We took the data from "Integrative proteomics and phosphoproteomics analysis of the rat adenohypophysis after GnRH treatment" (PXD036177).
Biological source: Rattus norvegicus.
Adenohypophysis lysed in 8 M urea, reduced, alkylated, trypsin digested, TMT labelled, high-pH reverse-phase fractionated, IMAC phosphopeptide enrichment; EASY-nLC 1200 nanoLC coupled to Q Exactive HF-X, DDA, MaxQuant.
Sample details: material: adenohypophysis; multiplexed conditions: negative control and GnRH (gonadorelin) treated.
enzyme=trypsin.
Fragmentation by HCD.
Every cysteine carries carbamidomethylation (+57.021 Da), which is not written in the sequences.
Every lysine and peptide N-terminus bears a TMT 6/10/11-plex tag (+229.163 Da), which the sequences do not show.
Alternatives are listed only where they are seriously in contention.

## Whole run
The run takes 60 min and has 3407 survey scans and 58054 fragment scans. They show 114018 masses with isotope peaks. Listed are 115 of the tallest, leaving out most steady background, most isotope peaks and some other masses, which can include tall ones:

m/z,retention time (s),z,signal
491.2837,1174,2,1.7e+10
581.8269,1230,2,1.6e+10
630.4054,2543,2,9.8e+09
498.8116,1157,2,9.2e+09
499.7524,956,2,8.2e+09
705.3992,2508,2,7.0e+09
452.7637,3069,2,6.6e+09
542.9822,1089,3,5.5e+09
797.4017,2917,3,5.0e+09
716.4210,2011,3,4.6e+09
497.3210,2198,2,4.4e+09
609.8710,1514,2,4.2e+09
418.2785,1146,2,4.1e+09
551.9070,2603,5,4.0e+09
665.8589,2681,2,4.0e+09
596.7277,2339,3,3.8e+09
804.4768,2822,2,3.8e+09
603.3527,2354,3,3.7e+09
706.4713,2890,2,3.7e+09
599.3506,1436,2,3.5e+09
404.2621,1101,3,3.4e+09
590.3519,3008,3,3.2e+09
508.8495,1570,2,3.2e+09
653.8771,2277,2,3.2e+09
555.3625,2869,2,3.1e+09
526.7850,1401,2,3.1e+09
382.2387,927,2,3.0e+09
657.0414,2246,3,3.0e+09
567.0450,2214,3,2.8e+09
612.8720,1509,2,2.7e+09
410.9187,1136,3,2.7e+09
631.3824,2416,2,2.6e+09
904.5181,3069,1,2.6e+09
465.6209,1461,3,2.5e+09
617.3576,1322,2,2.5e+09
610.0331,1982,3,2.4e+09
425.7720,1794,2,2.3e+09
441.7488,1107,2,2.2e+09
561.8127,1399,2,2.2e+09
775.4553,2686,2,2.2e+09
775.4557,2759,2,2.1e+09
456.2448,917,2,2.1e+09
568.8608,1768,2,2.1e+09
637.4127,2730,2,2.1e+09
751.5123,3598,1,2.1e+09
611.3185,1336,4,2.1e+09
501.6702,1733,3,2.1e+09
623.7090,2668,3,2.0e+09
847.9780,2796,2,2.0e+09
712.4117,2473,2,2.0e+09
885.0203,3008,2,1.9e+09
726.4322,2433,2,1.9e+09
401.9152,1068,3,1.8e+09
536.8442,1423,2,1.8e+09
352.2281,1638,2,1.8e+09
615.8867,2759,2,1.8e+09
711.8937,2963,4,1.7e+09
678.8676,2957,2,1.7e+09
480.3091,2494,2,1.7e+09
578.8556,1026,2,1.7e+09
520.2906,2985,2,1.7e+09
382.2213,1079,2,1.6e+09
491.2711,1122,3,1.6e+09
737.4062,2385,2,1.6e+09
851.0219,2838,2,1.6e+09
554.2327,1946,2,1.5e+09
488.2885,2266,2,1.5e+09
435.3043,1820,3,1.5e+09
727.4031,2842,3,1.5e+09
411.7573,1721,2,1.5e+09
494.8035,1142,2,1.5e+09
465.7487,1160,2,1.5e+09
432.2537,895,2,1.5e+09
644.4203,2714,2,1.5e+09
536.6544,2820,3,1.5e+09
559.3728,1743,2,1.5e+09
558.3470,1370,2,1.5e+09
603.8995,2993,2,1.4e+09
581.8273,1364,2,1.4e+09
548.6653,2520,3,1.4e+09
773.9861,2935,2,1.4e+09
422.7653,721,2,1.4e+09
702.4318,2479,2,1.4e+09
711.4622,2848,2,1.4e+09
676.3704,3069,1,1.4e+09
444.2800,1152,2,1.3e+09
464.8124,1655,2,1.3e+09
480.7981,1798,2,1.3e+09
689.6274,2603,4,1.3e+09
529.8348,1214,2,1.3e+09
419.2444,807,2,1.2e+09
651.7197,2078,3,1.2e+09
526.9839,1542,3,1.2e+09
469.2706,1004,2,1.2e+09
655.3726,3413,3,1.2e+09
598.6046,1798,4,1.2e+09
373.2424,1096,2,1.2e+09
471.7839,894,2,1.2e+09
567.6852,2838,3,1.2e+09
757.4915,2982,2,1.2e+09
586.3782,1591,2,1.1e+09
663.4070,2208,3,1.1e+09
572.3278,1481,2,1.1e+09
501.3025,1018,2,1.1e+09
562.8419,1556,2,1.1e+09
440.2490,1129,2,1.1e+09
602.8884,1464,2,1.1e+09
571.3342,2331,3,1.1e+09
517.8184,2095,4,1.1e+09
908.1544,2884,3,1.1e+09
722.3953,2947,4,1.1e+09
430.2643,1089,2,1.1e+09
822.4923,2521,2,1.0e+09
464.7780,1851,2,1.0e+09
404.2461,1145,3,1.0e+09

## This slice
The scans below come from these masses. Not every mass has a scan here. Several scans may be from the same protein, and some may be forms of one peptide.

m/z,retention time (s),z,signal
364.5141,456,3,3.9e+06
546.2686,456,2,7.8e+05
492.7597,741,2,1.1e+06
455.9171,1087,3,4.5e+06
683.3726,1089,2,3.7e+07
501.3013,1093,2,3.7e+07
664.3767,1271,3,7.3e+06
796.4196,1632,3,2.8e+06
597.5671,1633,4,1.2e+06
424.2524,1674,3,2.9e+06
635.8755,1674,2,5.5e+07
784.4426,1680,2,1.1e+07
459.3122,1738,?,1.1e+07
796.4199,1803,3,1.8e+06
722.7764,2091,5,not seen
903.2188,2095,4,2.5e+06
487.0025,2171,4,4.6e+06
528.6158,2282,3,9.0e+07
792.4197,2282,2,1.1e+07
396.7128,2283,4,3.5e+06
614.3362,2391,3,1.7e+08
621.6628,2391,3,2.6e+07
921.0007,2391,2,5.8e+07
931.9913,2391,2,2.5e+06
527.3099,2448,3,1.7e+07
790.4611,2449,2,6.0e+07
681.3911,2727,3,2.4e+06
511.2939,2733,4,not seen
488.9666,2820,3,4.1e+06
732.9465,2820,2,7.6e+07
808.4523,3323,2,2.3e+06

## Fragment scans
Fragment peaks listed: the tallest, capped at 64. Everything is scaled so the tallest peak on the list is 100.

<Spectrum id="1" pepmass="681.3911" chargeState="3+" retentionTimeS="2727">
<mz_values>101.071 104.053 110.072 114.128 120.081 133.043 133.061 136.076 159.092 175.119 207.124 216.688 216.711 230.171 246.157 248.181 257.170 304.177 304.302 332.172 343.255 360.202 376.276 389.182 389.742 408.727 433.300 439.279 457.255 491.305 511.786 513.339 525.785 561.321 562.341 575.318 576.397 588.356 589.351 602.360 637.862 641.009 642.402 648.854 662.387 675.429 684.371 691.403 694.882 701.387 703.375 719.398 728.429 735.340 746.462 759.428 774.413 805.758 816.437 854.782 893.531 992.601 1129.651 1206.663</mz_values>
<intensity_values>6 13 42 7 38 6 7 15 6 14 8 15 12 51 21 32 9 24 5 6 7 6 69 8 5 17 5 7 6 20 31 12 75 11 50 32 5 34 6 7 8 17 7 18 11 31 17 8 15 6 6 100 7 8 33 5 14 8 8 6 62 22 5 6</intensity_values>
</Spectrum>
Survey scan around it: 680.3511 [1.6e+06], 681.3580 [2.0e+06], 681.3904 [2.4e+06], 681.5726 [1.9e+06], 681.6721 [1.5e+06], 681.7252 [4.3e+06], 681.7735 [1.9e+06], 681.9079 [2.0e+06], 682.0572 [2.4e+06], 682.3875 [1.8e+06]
What each peak is: 376.276 y(1)+; 491.305 y(2)+; 246.157 y(2)++; 562.341 y(3)+; 675.429 y(4)+; 746.462 y(5)+; 893.531 y(6)+; 992.601 y(7)+; 1129.651 y(8)+; 662.387 y(10)++; 588.356 b(4)+; 719.398 b(5)+; 525.785 b(8)++; 575.318 b(9)++; 648.854 b(10)++; 684.371 b(11)++; 701.387 b(5)-H2O+; 691.403 a(5)+; 332.172 internal-PPH; 104.053 M immonium; 110.072 H immonium; 120.081 F immonium; 230.171 intact tag
Suggested sequence: SLGTMPPHVFAIADK (near certain)

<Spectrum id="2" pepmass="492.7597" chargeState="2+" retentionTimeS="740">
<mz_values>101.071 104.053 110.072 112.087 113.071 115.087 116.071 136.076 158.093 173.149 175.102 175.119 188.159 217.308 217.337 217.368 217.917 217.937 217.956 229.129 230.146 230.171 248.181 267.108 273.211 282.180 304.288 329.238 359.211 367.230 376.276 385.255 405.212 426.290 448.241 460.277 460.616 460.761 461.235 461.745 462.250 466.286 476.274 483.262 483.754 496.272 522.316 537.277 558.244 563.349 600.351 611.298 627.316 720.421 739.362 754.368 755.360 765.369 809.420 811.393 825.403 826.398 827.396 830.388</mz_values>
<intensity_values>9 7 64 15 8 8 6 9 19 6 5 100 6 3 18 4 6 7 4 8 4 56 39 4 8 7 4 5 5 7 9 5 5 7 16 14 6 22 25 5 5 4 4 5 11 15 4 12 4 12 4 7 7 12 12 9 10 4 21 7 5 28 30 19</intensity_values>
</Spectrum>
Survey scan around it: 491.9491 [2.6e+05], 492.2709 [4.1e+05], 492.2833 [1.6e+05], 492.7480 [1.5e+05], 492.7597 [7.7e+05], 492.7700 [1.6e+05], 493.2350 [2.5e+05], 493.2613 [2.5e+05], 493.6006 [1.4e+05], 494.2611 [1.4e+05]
What each peak is: 175.119 y(1)+; 537.277 y(5)+; 448.241 b(2)+; 611.298 b(3)+; 739.362 b(5)+; 158.093 y(1)-NH3+; 229.129 y(2)-NH3+; 460.761 precursor-CH4SO++; 483.754 precursor-H2O++; 104.053 M immonium; 112.087 R-NH3 immonium; 136.076 Y immonium; 230.171 intact tag
Suggested sequence: M(ox)AYAGAR (very likely)

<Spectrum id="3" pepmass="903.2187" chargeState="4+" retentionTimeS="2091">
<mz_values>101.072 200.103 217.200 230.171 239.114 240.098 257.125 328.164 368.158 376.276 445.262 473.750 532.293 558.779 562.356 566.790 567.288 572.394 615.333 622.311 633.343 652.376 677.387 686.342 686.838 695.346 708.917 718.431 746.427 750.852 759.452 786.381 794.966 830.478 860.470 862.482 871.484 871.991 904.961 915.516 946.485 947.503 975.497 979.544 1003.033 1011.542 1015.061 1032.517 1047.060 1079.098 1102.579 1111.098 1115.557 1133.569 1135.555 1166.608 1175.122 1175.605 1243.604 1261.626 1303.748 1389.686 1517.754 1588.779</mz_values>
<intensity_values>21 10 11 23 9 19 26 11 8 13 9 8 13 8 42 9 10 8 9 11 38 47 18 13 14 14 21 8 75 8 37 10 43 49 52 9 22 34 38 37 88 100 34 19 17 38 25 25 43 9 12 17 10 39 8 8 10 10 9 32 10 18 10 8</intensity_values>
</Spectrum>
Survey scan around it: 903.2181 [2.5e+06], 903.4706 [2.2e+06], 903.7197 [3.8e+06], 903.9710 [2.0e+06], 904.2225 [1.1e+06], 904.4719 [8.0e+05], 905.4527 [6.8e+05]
What each peak is: 376.276 y(1)+; 562.356 y(2)+; 677.387 y(3)+; 946.485 y(6)+; 473.750 y(6)++; 1303.748 y(7)+; 652.376 y(7)++; 708.917 y(8)++; 794.966 y(10)++; 830.478 y(11)++; 1011.542 y(14)++; 1047.060 y(15)++; 1111.098 y(16)++; 1175.122 y(17)++; 445.262 b(2)+; 532.293 b(3)+; 633.343 b(4)+; 746.427 b(5)+; 860.470 b(6)+; 975.497 b(7)+; 1032.517 b(8)+; 1133.569 b(9)+; 1261.626 b(10)+; 1389.686 b(11)+; 1517.754 b(12)+; 1588.779 b(13)+; 979.544 y(14)-CH4SO++; 1003.033 y(14)-NH3++; 1015.061 y(15)-CH4SO++; 1079.098 y(16)-CH4SO++; 1102.579 y(16)-NH3++; 1166.608 y(17)-NH3++; 615.333 b(4)-H2O+; 1115.557 b(9)-H2O+; 1243.604 b(10)-H2O+; 718.431 a(5)+; 947.503 a(7)+; 200.103 internal-QA; 257.125 internal-QQ; 328.164 internal-QQA; 572.394 internal-TIK; 101.072 Q immonium; 230.171 intact tag
Suggested sequence: NTSTINN(deam)GTQQQAQSM(ox)AATIKPGDDWK (near certain)

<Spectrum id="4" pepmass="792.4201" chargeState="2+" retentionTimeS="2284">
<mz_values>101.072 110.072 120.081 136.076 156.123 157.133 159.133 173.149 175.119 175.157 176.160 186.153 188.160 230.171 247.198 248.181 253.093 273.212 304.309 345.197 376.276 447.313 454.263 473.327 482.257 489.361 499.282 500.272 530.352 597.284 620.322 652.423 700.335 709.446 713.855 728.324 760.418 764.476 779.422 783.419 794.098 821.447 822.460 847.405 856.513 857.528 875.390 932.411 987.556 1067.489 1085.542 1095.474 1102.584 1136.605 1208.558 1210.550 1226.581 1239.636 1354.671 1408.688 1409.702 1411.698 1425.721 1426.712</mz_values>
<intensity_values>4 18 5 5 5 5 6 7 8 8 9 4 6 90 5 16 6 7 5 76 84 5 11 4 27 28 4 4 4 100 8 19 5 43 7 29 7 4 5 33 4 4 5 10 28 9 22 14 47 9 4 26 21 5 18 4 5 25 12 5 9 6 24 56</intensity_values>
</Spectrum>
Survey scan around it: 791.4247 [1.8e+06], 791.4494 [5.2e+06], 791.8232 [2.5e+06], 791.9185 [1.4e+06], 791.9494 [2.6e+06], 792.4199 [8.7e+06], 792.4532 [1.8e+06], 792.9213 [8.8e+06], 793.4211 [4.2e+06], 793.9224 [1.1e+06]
What each peak is: 376.276 y(1)+; 489.361 y(2)+; 652.423 y(3)+; 709.446 y(4)+; 856.513 y(5)+; 987.556 y(6)+; 1102.584 y(7)+; 1239.636 y(8)+; 620.322 y(8)++; 345.197 b(1)+; 482.257 b(2)+; 597.284 b(3)+; 728.324 b(4)+; 875.390 b(5)+; 932.411 b(6)+; 1095.474 b(7)+; 1208.558 b(8)+; 1085.542 y(7)-NH3+; 454.263 a(2)+; 1067.489 a(7)+; 783.419 precursor-H2O++; 253.093 internal-HD; 110.072 H immonium; 120.081 F immonium; 136.076 Y immonium; 230.171 intact tag
Suggested sequence: DHDMFGYIK (near certain)

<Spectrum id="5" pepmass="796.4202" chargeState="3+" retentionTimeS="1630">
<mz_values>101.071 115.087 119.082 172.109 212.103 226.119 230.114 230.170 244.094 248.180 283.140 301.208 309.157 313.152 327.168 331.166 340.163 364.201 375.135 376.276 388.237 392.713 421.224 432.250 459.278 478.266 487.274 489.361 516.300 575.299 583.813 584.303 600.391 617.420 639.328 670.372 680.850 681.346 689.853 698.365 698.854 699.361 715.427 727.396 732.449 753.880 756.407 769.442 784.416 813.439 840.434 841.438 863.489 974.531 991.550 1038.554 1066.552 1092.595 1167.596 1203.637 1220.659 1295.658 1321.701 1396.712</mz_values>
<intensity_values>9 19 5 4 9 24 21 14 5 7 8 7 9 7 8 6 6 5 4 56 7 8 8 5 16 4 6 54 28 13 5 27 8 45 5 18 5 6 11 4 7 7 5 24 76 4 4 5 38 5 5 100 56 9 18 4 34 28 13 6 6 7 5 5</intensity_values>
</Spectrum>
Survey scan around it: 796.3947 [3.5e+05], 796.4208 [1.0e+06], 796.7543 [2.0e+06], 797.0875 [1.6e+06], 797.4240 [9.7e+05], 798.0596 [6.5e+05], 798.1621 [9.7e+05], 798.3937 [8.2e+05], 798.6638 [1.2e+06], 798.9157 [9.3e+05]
What each peak is: 376.276 y(1)+; 489.361 y(2)+; 617.420 y(3)+; 732.449 y(4)+; 863.489 y(5)+; 432.250 y(5)++; 991.550 y(6)+; 1092.595 y(7)+; 1220.659 y(8)+; 1321.701 y(9)+; 301.208 b(1)+; 388.237 b(2)+; 459.278 b(3)+; 516.300 b(4)+; 670.372 b(6)+; 727.396 b(7)+; 784.416 b(8)+; 841.438 b(9)+; 1066.552 b(11)+; 1167.596 b(12)+; 1295.658 b(13)+; 1396.712 b(14)+; 600.391 y(3)-NH3+; 715.427 y(4)-NH3+; 1203.637 y(8)-NH3+; 813.439 a(9)+; 1038.554 a(11)+; 212.103 internal-GPG; 226.119 internal-PQ; 230.114 internal-QT; 244.094 internal-N(deam)Q; 283.140 internal-GPQ; 309.157 internal-PQT-H2O; 313.152 internal-SAGP; 327.168 internal-PQT; 340.163 internal-GGPQ; 375.135 internal-QMN(deam); 101.071 Q immonium; 230.170 intact tag
Suggested sequence: ASAGPGGGGPQTQTQMN(deam)QLK (near certain)

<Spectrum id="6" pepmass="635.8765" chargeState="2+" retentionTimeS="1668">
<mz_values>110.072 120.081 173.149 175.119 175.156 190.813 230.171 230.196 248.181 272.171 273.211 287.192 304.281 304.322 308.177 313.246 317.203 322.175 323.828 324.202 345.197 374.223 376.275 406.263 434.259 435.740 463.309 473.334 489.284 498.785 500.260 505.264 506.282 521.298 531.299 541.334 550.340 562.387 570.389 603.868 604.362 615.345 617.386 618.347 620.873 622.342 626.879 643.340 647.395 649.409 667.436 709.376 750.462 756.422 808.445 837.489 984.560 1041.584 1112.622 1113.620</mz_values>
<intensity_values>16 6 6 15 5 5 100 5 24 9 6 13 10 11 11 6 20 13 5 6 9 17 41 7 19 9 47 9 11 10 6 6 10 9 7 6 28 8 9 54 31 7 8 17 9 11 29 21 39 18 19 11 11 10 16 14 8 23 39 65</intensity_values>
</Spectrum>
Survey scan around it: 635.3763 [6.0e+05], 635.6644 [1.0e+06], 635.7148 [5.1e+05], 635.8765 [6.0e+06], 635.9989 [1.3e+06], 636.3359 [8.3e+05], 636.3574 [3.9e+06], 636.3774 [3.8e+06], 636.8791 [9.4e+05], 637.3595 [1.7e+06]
What each peak is: 376.275 y(1)+; 463.309 y(2)+; 562.387 y(3)+; 649.409 y(4)+; 750.462 y(5)+; 837.489 y(6)+; 984.560 y(7)+; 287.192 b(1)+; 434.259 b(2)+; 521.298 b(3)+; 622.342 b(4)+; 709.376 b(5)+; 808.445 b(6)+; 406.263 a(2)+; 626.879 precursor-H2O++; 120.081 F immonium; 230.171 intact tag
Suggested sequence: GFSTSVSK (near certain)
Another precursor seems to contribute: EFHLNESGDPSSK [z=3] - 506.282 b(2)+; 550.340 y(3)+; 643.340 b(3)+; 647.395 y(4)+; 756.422 b(4)+

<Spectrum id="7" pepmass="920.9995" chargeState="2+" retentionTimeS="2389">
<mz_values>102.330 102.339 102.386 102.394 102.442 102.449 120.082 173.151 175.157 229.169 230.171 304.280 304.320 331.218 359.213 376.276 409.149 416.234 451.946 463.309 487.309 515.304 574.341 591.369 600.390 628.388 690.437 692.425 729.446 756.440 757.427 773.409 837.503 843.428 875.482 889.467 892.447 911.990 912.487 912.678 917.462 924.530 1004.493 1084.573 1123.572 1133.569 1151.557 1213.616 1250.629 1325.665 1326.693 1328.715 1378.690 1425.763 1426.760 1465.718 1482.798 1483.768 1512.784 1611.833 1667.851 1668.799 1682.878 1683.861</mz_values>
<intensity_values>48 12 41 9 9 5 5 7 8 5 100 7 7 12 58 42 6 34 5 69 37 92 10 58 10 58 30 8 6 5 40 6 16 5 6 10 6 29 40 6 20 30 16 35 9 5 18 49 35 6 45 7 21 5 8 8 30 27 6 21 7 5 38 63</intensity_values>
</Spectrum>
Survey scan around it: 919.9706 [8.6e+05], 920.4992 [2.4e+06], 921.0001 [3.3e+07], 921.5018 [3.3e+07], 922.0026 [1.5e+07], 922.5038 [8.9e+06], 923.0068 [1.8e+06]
What each peak is: 376.276 y(1)+; 463.309 y(2)+; 591.369 y(3)+; 690.437 y(4)+; 837.503 y(5)+; 924.530 y(6)+; 1084.573 y(7)+; 1213.616 y(8)+; 1326.693 y(9)+; 1425.763 y(10)+; 359.213 b(1)+; 416.234 b(2)+; 515.304 b(3)+; 628.388 b(4)+; 757.427 b(5)+; 917.462 b(6)+; 1004.493 b(7)+; 1151.557 b(8)+; 1250.629 b(9)+; 1378.690 b(10)+; 1465.718 b(11)+; 574.341 y(3)-NH3+; 331.218 a(1)+; 487.309 a(3)+; 600.390 a(4)+; 889.467 a(6)+; 1123.572 a(8)+; 911.990 precursor-H2O++; 912.487 precursor-NH3++; 120.082 F immonium; 230.171 intact tag; 1426.760 y(10)+ M+1
Suggested sequence: EGVIECSFVQSK (near certain)

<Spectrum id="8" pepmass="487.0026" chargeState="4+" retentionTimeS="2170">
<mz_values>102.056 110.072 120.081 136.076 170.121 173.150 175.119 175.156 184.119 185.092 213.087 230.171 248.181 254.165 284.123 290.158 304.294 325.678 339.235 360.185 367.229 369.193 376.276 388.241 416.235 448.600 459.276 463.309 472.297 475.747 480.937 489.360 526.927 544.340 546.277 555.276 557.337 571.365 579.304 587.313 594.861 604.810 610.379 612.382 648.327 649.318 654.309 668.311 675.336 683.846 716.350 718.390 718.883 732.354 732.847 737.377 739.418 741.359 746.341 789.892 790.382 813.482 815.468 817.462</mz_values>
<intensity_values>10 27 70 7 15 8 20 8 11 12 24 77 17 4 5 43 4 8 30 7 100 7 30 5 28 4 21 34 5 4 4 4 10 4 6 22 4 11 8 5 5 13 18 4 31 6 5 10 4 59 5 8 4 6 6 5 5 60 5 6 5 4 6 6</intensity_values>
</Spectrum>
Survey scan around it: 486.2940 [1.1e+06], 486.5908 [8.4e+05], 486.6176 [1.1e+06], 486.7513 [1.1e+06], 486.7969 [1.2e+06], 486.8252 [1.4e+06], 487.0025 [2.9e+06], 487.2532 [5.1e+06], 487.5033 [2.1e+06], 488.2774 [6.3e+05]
What each peak is: none made
Suggested sequence: unidentified

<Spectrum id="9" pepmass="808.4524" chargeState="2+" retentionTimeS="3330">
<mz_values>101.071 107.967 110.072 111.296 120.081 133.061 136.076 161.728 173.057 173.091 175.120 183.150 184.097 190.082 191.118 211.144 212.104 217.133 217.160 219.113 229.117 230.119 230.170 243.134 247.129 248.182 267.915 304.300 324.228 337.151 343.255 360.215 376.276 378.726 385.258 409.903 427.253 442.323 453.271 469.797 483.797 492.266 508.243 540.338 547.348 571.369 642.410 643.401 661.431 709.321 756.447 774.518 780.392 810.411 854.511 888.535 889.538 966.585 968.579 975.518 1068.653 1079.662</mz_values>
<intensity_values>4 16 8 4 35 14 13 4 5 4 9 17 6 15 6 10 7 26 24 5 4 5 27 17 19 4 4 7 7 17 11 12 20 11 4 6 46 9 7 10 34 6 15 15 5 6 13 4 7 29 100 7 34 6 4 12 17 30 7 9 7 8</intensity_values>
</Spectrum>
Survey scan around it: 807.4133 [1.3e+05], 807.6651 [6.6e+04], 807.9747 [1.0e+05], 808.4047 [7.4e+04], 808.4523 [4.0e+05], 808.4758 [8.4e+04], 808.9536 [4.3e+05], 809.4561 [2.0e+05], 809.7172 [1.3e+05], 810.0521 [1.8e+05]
What each peak is: 133.061 y(1)+; 190.082 y(2)+; 337.151 y(3)+; 343.255 b(1)+; 442.323 b(2)+; 571.369 b(3)+; 642.410 b(4)+; 756.447 b(5)+; 966.585 b(7)+; 1079.662 b(8)+; 173.057 y(2)-NH3+; 324.228 internal-PLL; 427.253 internal-LLEA; 453.271 internal-PLLE; 120.081 F immonium; 230.170 intact tag
Suggested sequence: IVEANPLLEAFGN (near certain)

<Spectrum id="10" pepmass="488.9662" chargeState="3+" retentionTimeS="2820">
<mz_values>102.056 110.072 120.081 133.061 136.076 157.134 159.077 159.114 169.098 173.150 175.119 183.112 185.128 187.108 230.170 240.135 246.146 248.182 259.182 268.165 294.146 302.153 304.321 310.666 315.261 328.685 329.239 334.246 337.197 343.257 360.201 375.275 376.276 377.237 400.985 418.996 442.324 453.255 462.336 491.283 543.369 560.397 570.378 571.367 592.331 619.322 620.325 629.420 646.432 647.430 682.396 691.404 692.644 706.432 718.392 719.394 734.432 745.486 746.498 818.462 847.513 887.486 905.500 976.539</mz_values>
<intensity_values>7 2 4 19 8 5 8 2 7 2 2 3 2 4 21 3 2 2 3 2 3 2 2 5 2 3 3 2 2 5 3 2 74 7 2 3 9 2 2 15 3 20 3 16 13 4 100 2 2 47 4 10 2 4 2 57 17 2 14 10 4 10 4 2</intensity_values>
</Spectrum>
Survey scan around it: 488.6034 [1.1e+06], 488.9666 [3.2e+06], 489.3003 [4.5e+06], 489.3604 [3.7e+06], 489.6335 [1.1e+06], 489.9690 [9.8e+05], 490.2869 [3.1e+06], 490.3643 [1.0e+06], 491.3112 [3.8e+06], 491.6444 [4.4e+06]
What each peak is: 376.276 y(1)+; 560.397 y(3)+; 647.430 y(4)+; 746.498 y(5)+; 377.237 b(1)+; 491.283 b(2)+; 620.325 b(3)+; 719.394 b(4)+; 818.462 b(5)+; 905.500 b(6)+; 976.539 b(7)+; 543.369 y(3)-NH3+; 629.420 y(4)-H2O+; 887.486 b(6)-H2O+; 592.331 a(3)+; 157.134 internal-AL-CO; 159.077 internal-SA; 159.114 internal-VS-CO; 169.098 internal-VS-H2O; 185.128 internal-AL; 187.108 internal-VS; 102.056 E immonium; 120.081 F immonium; 230.170 intact tag
Suggested sequence: FNEVVSALK (near certain)

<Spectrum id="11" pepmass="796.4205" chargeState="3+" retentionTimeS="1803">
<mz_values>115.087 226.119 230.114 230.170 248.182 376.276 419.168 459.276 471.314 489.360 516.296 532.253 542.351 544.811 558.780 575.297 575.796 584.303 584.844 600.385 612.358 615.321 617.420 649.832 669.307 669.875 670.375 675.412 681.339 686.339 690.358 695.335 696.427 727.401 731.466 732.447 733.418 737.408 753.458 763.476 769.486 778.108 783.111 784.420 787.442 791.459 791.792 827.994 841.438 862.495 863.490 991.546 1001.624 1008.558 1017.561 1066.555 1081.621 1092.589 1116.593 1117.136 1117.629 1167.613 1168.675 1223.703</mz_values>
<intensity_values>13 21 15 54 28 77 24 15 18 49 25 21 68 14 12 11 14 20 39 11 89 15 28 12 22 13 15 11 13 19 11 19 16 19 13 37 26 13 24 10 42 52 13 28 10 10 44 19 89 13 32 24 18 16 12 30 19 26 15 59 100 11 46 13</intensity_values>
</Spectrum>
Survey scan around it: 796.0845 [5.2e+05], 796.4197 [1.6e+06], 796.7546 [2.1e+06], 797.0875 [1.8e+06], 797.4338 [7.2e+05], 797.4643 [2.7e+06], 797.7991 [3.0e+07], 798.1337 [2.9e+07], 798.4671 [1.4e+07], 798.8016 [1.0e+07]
The same precursor as scan 5, but 3 min later. The peaks in common include that scan's b(12)+, y(1)+, y(2)+, y(3)+, y(4)+, y(5)+, y(6)+ and y(7)+.
What each peak is: 376.276 y(1)+; 489.360 y(2)+; 617.420 y(3)+; 732.447 y(4)+; 863.490 y(5)+; 991.546 y(6)+; 1092.589 y(7)+; 459.276 b(3)+; 516.296 b(4)+; 670.375 b(6)+; 727.401 b(7)+; 784.420 b(8)+; 841.438 b(9)+; 1066.555 b(11)+; 1167.613 b(12)+; 600.385 y(3)-NH3+; 226.119 internal-AGP; 230.170 intact tag
Suggested sequence: ASAGPGGGGPQTQTQMN(deam)QLK (very likely)

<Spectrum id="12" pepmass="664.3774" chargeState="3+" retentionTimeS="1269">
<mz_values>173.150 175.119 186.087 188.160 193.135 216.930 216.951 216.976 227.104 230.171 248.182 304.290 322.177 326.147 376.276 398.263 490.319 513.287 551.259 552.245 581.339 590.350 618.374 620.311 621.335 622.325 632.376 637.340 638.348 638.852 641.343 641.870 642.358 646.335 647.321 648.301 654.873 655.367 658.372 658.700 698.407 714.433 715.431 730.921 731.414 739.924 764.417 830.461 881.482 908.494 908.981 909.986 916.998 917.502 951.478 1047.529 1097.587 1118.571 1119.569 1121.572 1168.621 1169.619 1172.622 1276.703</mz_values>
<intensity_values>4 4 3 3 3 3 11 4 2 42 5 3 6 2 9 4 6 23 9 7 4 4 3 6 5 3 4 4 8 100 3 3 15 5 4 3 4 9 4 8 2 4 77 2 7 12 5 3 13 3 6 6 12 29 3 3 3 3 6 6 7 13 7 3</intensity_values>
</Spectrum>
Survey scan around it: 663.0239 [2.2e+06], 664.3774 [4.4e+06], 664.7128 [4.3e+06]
What each peak is: 376.276 y(1)+; 490.319 y(2)+; 618.374 y(3)+; 715.431 y(4)+; 830.461 y(5)+; 739.924 y(8)++; 398.263 b(2)+; 513.287 b(3)+; 641.343 b(4)+; 581.339 b(6)++; 1276.703 b(7)+; 638.852 b(7)++; 698.407 y(4)-NH3+; 730.921 y(8)-H2O++; 731.414 y(8)-NH3++; 658.372 precursor-H2O+++; 658.700 precursor-NH3+++; 764.417 internal-DQYK; 230.171 intact tag
Suggested sequence: PADQYKDPQNK (near certain)

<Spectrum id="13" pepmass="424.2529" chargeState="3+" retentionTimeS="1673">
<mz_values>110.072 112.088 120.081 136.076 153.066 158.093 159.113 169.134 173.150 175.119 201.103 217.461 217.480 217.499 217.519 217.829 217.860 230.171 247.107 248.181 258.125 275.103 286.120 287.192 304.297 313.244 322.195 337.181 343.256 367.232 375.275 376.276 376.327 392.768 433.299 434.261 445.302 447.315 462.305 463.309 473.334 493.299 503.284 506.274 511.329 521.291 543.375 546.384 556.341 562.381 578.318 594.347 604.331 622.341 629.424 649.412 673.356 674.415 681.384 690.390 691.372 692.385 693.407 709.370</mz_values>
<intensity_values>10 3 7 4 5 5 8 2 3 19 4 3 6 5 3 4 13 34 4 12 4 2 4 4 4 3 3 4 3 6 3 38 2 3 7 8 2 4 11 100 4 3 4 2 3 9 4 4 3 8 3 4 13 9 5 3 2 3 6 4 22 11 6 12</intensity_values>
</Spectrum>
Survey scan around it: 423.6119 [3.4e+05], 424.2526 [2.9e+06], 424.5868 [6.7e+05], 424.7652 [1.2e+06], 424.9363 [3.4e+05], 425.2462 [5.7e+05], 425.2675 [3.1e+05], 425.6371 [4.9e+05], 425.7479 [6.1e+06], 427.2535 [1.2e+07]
The same neutral mass as scan 6, at another charge and at about the same time. Shared peaks include scan 6's b(2)+, b(3)+, b(4)+, b(5)+, y(1)+, y(2)+, y(3)+ and y(4)+.
What each peak is: 376.276 y(1)+; 463.309 y(2)+; 562.381 y(3)+; 649.412 y(4)+; 287.192 b(1)+; 434.261 b(2)+; 521.291 b(3)+; 622.341 b(4)+; 709.370 b(5)+; 445.302 y(2)-H2O+; 503.284 b(3)-H2O+; 604.331 b(4)-H2O+; 493.299 a(3)+; 594.347 a(4)+; 120.081 F immonium; 230.171 intact tag
Suggested sequence: GFSTSVSK (near certain)

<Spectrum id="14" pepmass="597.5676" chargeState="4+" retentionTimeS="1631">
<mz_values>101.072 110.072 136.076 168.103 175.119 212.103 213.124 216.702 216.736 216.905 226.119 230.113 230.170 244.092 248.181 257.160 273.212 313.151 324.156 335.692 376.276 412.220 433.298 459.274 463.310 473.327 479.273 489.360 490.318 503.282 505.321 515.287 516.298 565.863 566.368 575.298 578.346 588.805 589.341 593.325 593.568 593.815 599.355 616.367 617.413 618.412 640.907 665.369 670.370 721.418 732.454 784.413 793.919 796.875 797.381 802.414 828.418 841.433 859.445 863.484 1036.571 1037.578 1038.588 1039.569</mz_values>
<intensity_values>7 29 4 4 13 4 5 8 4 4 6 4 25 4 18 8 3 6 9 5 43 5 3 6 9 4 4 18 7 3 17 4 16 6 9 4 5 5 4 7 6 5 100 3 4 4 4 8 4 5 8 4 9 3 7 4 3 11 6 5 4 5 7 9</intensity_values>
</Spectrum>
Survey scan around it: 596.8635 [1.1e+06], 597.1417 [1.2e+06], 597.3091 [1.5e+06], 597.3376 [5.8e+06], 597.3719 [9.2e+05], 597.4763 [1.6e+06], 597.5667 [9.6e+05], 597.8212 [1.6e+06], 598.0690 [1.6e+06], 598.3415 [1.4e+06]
The same neutral mass as scan 11, at another charge, but 3 min earlier. Recurring here: that scan's b(6)+, b(8)+, b(9)+, y(1)+, y(2)+, y(3)+, y(4)+ and y(5)+.
What each peak is: 376.276 y(1)+; 489.360 y(2)+; 617.413 y(3)+; 732.454 y(4)+; 863.484 y(5)+; 802.414 y(12)++; 859.445 y(14)++; 459.274 b(3)+; 516.298 b(4)+; 670.370 b(6)+; 784.413 b(8)+; 841.433 b(9)+; 273.212 a(1)+; 212.103 internal-GPG; 226.119 internal-AGP; 313.151 internal-SAGP; 101.072 Q immonium; 230.170 intact tag
Suggested sequence: ASAGPGGGGPQTQTQMN(deam)QLK (very likely); else ASAGPGGGGPQTQTQMNQ(deam)LK (long shot)

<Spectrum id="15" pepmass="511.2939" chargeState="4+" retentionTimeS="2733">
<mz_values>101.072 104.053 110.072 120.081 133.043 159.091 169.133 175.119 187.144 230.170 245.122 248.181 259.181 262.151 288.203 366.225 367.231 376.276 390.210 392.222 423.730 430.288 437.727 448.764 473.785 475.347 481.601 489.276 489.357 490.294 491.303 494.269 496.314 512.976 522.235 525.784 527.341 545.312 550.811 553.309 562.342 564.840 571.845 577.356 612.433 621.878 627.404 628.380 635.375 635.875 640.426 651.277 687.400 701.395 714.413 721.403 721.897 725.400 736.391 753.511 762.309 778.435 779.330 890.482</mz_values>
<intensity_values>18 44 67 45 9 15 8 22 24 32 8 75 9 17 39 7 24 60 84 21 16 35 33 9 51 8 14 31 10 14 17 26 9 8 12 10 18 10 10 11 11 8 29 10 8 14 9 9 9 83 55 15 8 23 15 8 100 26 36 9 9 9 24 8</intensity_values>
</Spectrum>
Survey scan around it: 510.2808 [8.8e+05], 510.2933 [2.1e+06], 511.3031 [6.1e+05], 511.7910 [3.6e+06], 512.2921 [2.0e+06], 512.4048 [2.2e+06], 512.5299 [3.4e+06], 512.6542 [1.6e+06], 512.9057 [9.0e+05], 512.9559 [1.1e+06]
The same neutral mass as scan 1, at another charge and at about the same time. Shared peaks include scan 1's b(8)++, y(1)+, y(2)+ and y(3)+.
What each peak is: 376.276 y(1)+; 491.303 y(2)+; 562.342 y(3)+; 778.435 y(12)++; 430.288 b(2)+; 525.784 b(8)++; 545.312 y(3)-NH3+; 701.395 b(5)-H2O+; 104.053 M immonium; 110.072 H immonium; 120.081 F immonium; 230.170 intact tag
Suggested sequence: SLGTMPPHVFAIADK (very likely)

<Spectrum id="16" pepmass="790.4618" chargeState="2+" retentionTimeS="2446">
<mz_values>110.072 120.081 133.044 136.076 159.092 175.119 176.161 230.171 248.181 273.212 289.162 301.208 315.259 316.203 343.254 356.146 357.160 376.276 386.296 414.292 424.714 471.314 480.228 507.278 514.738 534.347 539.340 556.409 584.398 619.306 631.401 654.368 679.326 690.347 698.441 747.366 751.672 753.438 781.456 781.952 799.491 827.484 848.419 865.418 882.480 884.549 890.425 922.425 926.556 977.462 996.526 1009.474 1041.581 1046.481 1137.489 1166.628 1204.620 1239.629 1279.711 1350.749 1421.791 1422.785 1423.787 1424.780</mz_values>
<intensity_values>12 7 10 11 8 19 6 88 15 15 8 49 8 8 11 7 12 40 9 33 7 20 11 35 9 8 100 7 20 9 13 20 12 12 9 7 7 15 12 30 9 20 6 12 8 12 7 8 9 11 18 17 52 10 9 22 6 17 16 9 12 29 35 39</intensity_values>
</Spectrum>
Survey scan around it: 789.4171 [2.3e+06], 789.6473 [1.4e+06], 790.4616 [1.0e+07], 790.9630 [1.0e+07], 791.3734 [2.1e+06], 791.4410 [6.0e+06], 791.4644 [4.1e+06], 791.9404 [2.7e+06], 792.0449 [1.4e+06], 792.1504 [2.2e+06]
What each peak is: 376.276 y(1)+; 539.340 y(2)+; 654.368 y(3)+; 753.438 y(4)+; 882.480 y(5)+; 996.526 y(6)+; 1166.628 y(8)+; 1279.711 y(9)+; 301.208 b(1)+; 414.292 b(2)+; 471.314 b(3)+; 584.398 b(4)+; 698.441 b(5)+; 827.484 b(6)+; 926.556 b(7)+; 1041.581 b(8)+; 273.212 a(1)+; 386.296 a(2)+; 799.491 a(6)+; 781.456 precursor-H2O++; 781.952 precursor-NH3++; 136.076 Y immonium; 230.171 intact tag
Suggested sequence: ALGLNEVDYK (near certain)

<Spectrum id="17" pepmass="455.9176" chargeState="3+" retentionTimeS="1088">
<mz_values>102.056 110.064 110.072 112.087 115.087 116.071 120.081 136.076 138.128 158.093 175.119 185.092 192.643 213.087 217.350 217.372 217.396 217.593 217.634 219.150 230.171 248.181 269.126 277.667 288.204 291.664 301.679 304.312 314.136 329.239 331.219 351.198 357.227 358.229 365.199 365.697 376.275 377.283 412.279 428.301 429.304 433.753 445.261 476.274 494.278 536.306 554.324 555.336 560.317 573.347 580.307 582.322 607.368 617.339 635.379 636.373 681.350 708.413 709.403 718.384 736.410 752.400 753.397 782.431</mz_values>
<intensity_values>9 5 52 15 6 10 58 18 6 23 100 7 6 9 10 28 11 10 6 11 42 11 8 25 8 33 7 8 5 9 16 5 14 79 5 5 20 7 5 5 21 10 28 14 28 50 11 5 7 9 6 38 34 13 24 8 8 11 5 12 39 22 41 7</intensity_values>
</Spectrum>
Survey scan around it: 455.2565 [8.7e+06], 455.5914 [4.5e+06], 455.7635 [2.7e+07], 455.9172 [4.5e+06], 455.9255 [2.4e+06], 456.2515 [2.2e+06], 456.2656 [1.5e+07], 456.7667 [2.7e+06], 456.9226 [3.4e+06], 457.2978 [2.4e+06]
What each peak is: 175.119 y(1)+; 288.204 y(2)+; 560.317 y(5)+; 617.339 y(6)+; 718.384 y(7)+; 329.239 b(1)+; 476.274 b(2)+; 158.093 y(1)-NH3+; 412.279 b(2)-CH4SO+; 112.087 R-NH3 immonium; 230.171 intact tag
Suggested sequence: VM(ox)ATTGGTNLR (near certain)

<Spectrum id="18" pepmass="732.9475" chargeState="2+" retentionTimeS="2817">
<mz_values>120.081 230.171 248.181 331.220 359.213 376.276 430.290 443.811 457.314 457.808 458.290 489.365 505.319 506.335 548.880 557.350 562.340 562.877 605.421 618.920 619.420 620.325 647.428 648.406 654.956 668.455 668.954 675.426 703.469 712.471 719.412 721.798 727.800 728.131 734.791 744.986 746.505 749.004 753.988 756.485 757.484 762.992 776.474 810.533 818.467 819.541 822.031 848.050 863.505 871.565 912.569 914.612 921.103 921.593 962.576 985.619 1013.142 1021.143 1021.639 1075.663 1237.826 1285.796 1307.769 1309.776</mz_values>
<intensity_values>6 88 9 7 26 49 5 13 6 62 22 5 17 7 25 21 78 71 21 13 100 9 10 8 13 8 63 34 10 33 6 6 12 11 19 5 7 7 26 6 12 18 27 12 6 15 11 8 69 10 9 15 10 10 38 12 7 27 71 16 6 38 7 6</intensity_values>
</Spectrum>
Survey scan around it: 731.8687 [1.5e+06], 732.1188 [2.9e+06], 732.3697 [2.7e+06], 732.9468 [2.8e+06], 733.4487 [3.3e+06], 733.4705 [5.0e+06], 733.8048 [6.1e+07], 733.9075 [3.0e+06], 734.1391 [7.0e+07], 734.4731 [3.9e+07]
Same neutral mass as scan 10, in a different charge state and at about the same time. Recurring here: that scan's b(3)+, b(5)+, y(1)+, y(4)+ and y(5)+.
What each peak is: 376.276 y(1)+; 489.365 y(2)+; 647.428 y(4)+; 746.505 y(5)+; 620.325 b(3)+; 818.467 b(5)+; 120.081 F immonium; 230.171 intact tag
Suggested sequence: FNEVVSALK (very likely)

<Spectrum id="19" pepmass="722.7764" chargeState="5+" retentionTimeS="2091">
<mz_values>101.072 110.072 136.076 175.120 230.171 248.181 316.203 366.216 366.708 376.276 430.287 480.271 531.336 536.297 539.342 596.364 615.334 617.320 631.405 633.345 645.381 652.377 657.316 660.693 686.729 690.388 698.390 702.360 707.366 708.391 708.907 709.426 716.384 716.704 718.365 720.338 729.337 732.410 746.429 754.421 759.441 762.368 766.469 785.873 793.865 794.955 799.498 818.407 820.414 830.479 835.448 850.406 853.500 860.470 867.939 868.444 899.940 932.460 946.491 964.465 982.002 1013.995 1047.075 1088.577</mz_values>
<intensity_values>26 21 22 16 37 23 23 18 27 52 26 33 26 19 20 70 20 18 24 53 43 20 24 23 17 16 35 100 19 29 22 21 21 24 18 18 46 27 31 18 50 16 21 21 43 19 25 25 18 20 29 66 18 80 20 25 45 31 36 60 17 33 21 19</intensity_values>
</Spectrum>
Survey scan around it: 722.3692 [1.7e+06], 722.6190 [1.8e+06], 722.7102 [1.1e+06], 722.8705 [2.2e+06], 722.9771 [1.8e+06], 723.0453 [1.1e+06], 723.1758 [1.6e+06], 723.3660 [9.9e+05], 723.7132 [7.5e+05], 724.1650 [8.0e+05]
Same neutral mass as scan 3, at another charge and at about the same time. Recurring here: scan 3's b(6)+, y(1)+, y(6)+, y(7)++, y(8)++, y(10)++, y(11)++ and y(15)++.
What each peak is: 376.276 y(1)+; 946.491 y(6)+; 652.377 y(7)++; 708.907 y(8)++; 759.441 y(9)++; 794.955 y(10)++; 830.479 y(11)++; 1047.075 y(15)++; 633.345 b(4)+; 746.429 b(5)+; 860.470 b(6)+; 615.334 b(4)-H2O+; 101.072 Q immonium; 230.171 intact tag
Suggested sequence: NTSTINN(deam)GTQQQAQSM(ox)AATIKPGDDWK (likely); else NTSTINNGTQ(deam)QQAQSM(ox)AATIKPGDDWK (long shot)

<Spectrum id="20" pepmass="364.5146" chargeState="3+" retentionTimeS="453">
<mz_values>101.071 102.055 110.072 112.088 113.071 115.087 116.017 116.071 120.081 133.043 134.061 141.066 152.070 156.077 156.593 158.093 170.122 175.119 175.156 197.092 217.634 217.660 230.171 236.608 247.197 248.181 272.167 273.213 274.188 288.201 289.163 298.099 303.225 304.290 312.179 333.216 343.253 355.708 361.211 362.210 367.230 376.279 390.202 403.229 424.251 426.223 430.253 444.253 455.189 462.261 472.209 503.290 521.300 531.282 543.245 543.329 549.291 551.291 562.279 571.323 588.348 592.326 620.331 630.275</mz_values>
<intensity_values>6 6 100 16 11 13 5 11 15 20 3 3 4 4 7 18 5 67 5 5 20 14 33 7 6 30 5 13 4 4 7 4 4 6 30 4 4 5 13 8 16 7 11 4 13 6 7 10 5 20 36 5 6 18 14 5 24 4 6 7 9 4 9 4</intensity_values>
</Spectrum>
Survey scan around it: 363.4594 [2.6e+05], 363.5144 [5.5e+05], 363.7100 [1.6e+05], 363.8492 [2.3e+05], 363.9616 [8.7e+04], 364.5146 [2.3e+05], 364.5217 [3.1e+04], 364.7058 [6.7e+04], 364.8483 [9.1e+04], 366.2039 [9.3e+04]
What each peak is: 175.119 y(1)+; 312.179 y(2)+; 156.593 y(2)++; 472.209 y(3)+; 236.608 y(3)++; 543.245 y(4)+; 630.275 y(5)+; 361.211 b(1)+; 462.261 b(2)+; 549.291 b(3)+; 620.331 b(4)+; 158.093 y(1)-NH3+; 455.189 y(3)-NH3+; 444.253 b(2)-H2O+; 531.282 b(3)-H2O+; 333.216 a(1)+; 521.300 a(3)+; 298.099 internal-CH; 110.072 H immonium; 112.088 R-NH3 immonium; 133.043 C(cam) immonium; 230.171 intact tag
Suggested sequence: MTSACHR (near certain)

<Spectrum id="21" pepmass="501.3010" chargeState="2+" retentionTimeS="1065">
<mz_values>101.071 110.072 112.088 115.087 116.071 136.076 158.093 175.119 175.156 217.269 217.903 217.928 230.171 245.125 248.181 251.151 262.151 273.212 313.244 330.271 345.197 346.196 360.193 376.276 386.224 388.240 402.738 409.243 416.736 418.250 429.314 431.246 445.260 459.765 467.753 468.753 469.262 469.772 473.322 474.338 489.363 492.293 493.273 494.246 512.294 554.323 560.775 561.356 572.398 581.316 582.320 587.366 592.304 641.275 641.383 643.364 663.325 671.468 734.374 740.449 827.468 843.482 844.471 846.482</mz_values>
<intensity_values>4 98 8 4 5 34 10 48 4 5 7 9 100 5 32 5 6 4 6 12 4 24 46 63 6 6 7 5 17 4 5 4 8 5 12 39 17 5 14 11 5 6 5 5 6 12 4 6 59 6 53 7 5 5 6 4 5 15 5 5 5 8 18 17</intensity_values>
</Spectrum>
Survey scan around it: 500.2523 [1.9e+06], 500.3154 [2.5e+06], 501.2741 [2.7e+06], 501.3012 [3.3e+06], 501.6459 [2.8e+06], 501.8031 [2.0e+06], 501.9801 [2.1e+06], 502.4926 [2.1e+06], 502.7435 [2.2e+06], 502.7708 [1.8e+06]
What each peak is: 175.119 y(1)+; 262.151 y(2)+; 431.246 b(2)+; 641.383 b(4)+; 740.449 b(5)+; 158.093 y(1)-NH3+; 245.125 y(2)-NH3+; 492.293 precursor-H2O++; 112.088 R-NH3 immonium; 230.171 intact tag
Suggested sequence: NSPLVSR (toss-up); else PISNVSR (long shot)
Another precursor seems to contribute: SAGHHLVPVK [z=3] - 376.276 y(1)+; 388.240 b(2)+; 445.260 b(3)+; 572.398 y(3)+; 582.320 b(4)+; 671.468 y(4)+

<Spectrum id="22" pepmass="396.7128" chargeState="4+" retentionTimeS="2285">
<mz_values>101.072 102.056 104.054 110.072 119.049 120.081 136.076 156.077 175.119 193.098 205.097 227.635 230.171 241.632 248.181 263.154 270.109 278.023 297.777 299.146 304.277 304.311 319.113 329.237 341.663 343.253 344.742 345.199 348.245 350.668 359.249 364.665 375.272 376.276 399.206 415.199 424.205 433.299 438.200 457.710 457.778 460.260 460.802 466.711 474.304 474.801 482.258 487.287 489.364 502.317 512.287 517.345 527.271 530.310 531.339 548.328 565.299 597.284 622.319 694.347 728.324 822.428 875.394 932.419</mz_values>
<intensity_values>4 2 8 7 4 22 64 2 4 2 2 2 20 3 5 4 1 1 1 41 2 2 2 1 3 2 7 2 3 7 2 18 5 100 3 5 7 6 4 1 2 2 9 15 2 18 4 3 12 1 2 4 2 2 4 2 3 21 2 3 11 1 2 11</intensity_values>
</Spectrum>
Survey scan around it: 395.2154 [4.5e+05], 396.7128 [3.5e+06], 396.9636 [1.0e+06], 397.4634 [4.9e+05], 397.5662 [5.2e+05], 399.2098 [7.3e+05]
The same neutral mass as scan 4, at another charge and at about the same time. Shared peaks include scan 4's b(1)+, b(2)+, b(3)+, b(4)+, b(5)+, b(6)+, y(1)+ and y(2)+.
What each peak is: 376.276 y(1)+; 489.364 y(2)+; 345.199 b(1)+; 482.258 b(2)+; 241.632 b(2)++; 597.284 b(3)+; 299.146 b(3)++; 728.324 b(4)+; 364.665 b(4)++; 875.394 b(5)+; 438.200 b(5)++; 932.419 b(6)+; 466.711 b(6)++; 359.249 y(1)-NH3+; 457.710 b(6)-H2O++; 205.097 internal-FG; 104.054 M immonium; 110.072 H immonium; 120.081 F immonium; 136.076 Y immonium; 230.171 intact tag
Suggested sequence: DHDMFGYIK (near certain)

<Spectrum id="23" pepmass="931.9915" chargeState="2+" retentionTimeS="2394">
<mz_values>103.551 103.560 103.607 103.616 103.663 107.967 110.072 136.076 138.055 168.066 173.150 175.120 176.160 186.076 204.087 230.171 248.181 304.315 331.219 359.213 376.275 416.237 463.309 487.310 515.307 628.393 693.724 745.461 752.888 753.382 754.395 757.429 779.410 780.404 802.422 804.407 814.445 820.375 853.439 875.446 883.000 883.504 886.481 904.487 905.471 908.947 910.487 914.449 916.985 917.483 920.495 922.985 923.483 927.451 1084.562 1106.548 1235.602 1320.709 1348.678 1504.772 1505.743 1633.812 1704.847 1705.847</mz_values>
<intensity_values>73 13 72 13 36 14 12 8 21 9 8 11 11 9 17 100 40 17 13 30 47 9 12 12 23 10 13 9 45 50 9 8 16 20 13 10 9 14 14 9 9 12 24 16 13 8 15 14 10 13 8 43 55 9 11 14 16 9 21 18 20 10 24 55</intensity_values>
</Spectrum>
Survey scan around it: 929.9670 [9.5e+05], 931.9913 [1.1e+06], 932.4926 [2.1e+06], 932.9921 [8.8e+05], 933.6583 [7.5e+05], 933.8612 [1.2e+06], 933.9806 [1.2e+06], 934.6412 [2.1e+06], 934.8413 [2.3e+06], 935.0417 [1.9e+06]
Relative to scan 7, the neutral mass is about 21.98 Da heavier. Shared peaks include scan 7's b(1)+, b(2)+, b(3)+, b(4)+, y(1)+, y(2)+ and y(7)+. Shifted by that mass: scan 7's b(5)+ to 779.410, y(8)+ to 1235.602, y(9)+ to 1348.678.
What each peak is: 376.275 y(1)+; 463.309 y(2)+; 1084.562 y(7)+; 1235.602 y(8)+; 1348.678 y(9)+; 1504.772 y(11)+; 752.888 y(11)++; 359.213 b(1)+; 416.237 b(2)+; 515.307 b(3)+; 628.393 b(4)+; 779.410 b(5)+; 331.219 a(1)+; 487.310 a(3)+; 922.985 precursor-H2O++; 923.483 precursor-NH3++; 230.171 intact tag
Suggested sequence: EGVIECSFVQSK, carrying a sodium ion in place of a proton (+21.982 Da) at an undetermined site (very likely)

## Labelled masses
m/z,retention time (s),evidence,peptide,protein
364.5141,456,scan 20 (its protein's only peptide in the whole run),MTSACHR,Timm10 (rests on one peptide)
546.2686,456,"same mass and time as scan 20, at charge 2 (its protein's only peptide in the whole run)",MTSACHR,Timm10 (rests on one peptide)
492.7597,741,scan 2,M(ox)AYAGAR,Mdh2
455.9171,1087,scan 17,VM(ox)ATTGGTNLR,Ddx6
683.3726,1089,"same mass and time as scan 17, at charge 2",VM(ox)ATTGGTNLR,Ddx6
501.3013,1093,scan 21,NSPLVSR (uncertain),"Mdh2, if the peptide is right"
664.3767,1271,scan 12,PADQYKDPQNK,Myo6
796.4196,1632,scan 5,ASAGPGGGGPQTQTQMN(deam)QLK,Ddx6
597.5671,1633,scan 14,ASAGPGGGGPQTQTQMN(deam)QLK (site uncertain),Ddx6
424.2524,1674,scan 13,GFSTSVSK,Farsa
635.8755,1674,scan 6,GFSTSVSK,Farsa
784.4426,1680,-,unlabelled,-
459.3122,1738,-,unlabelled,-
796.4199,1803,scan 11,ASAGPGGGGPQTQTQMN(deam)QLK,Ddx6
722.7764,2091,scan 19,NTSTINN(deam)GTQQQAQSM(ox)AATIKPGDDWK (uncertain),"Ddx6, if the peptide is right"
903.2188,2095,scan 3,NTSTINN(deam)GTQQQAQSM(ox)AATIKPGDDWK,Ddx6
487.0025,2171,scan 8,unlabelled,-
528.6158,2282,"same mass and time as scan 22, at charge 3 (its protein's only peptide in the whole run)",DHDMFGYIK,Ndufc2 (rests on one peptide)
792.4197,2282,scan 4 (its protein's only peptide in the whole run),DHDMFGYIK,Ndufc2 (rests on one peptide)
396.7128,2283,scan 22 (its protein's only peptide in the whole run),DHDMFGYIK,Ndufc2 (rests on one peptide)
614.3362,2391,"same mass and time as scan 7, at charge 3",EGVIECSFVQSK,Mdh2
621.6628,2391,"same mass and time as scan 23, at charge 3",EGVIECSFVQSK with a sodium ion in place of a proton (+21.982 Da); the site is not settled,Mdh2
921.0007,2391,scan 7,EGVIECSFVQSK,Mdh2
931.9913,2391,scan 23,EGVIECSFVQSK with a sodium ion in place of a proton (+21.982 Da); the site is not settled,Mdh2
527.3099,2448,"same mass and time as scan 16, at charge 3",ALGLNEVDYK,Myo6
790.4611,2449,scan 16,ALGLNEVDYK,Myo6
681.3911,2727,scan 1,SLGTMPPHVFAIADK,Myo6
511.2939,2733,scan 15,SLGTMPPHVFAIADK,Myo6
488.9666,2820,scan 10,FNEVVSALK,Myo6
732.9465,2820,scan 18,FNEVVSALK,Myo6
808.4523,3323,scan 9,IVEANPLLEAFGN,Myo6

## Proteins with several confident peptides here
- Scans 1, 9, 10, 12, 15, 16 and 18: 5 peptides of Unconventional myosin-VI (Myo6, A0A8I6ACM8). These scans cover residues 119-133, 182-194, 741-750, 853-861 and 1187-1197 of its 1294 residues.
- Scans 2, 7 and 23: 2 peptides of Malate dehydrogenase, mitochondrial (Mdh2, P04636). These scans cover residues 251-257 and 270-281 of its 338 residues. Scan 21 may belong here too.
- Scans 3, 5, 11, 14 and 17: 3 peptides of Probable ATP-dependent RNA helicase DDX6 (Ddx6, D3ZD73). These scans cover residues 27-73 and 196-206 of its 483 residues. Scan 19 may belong here too.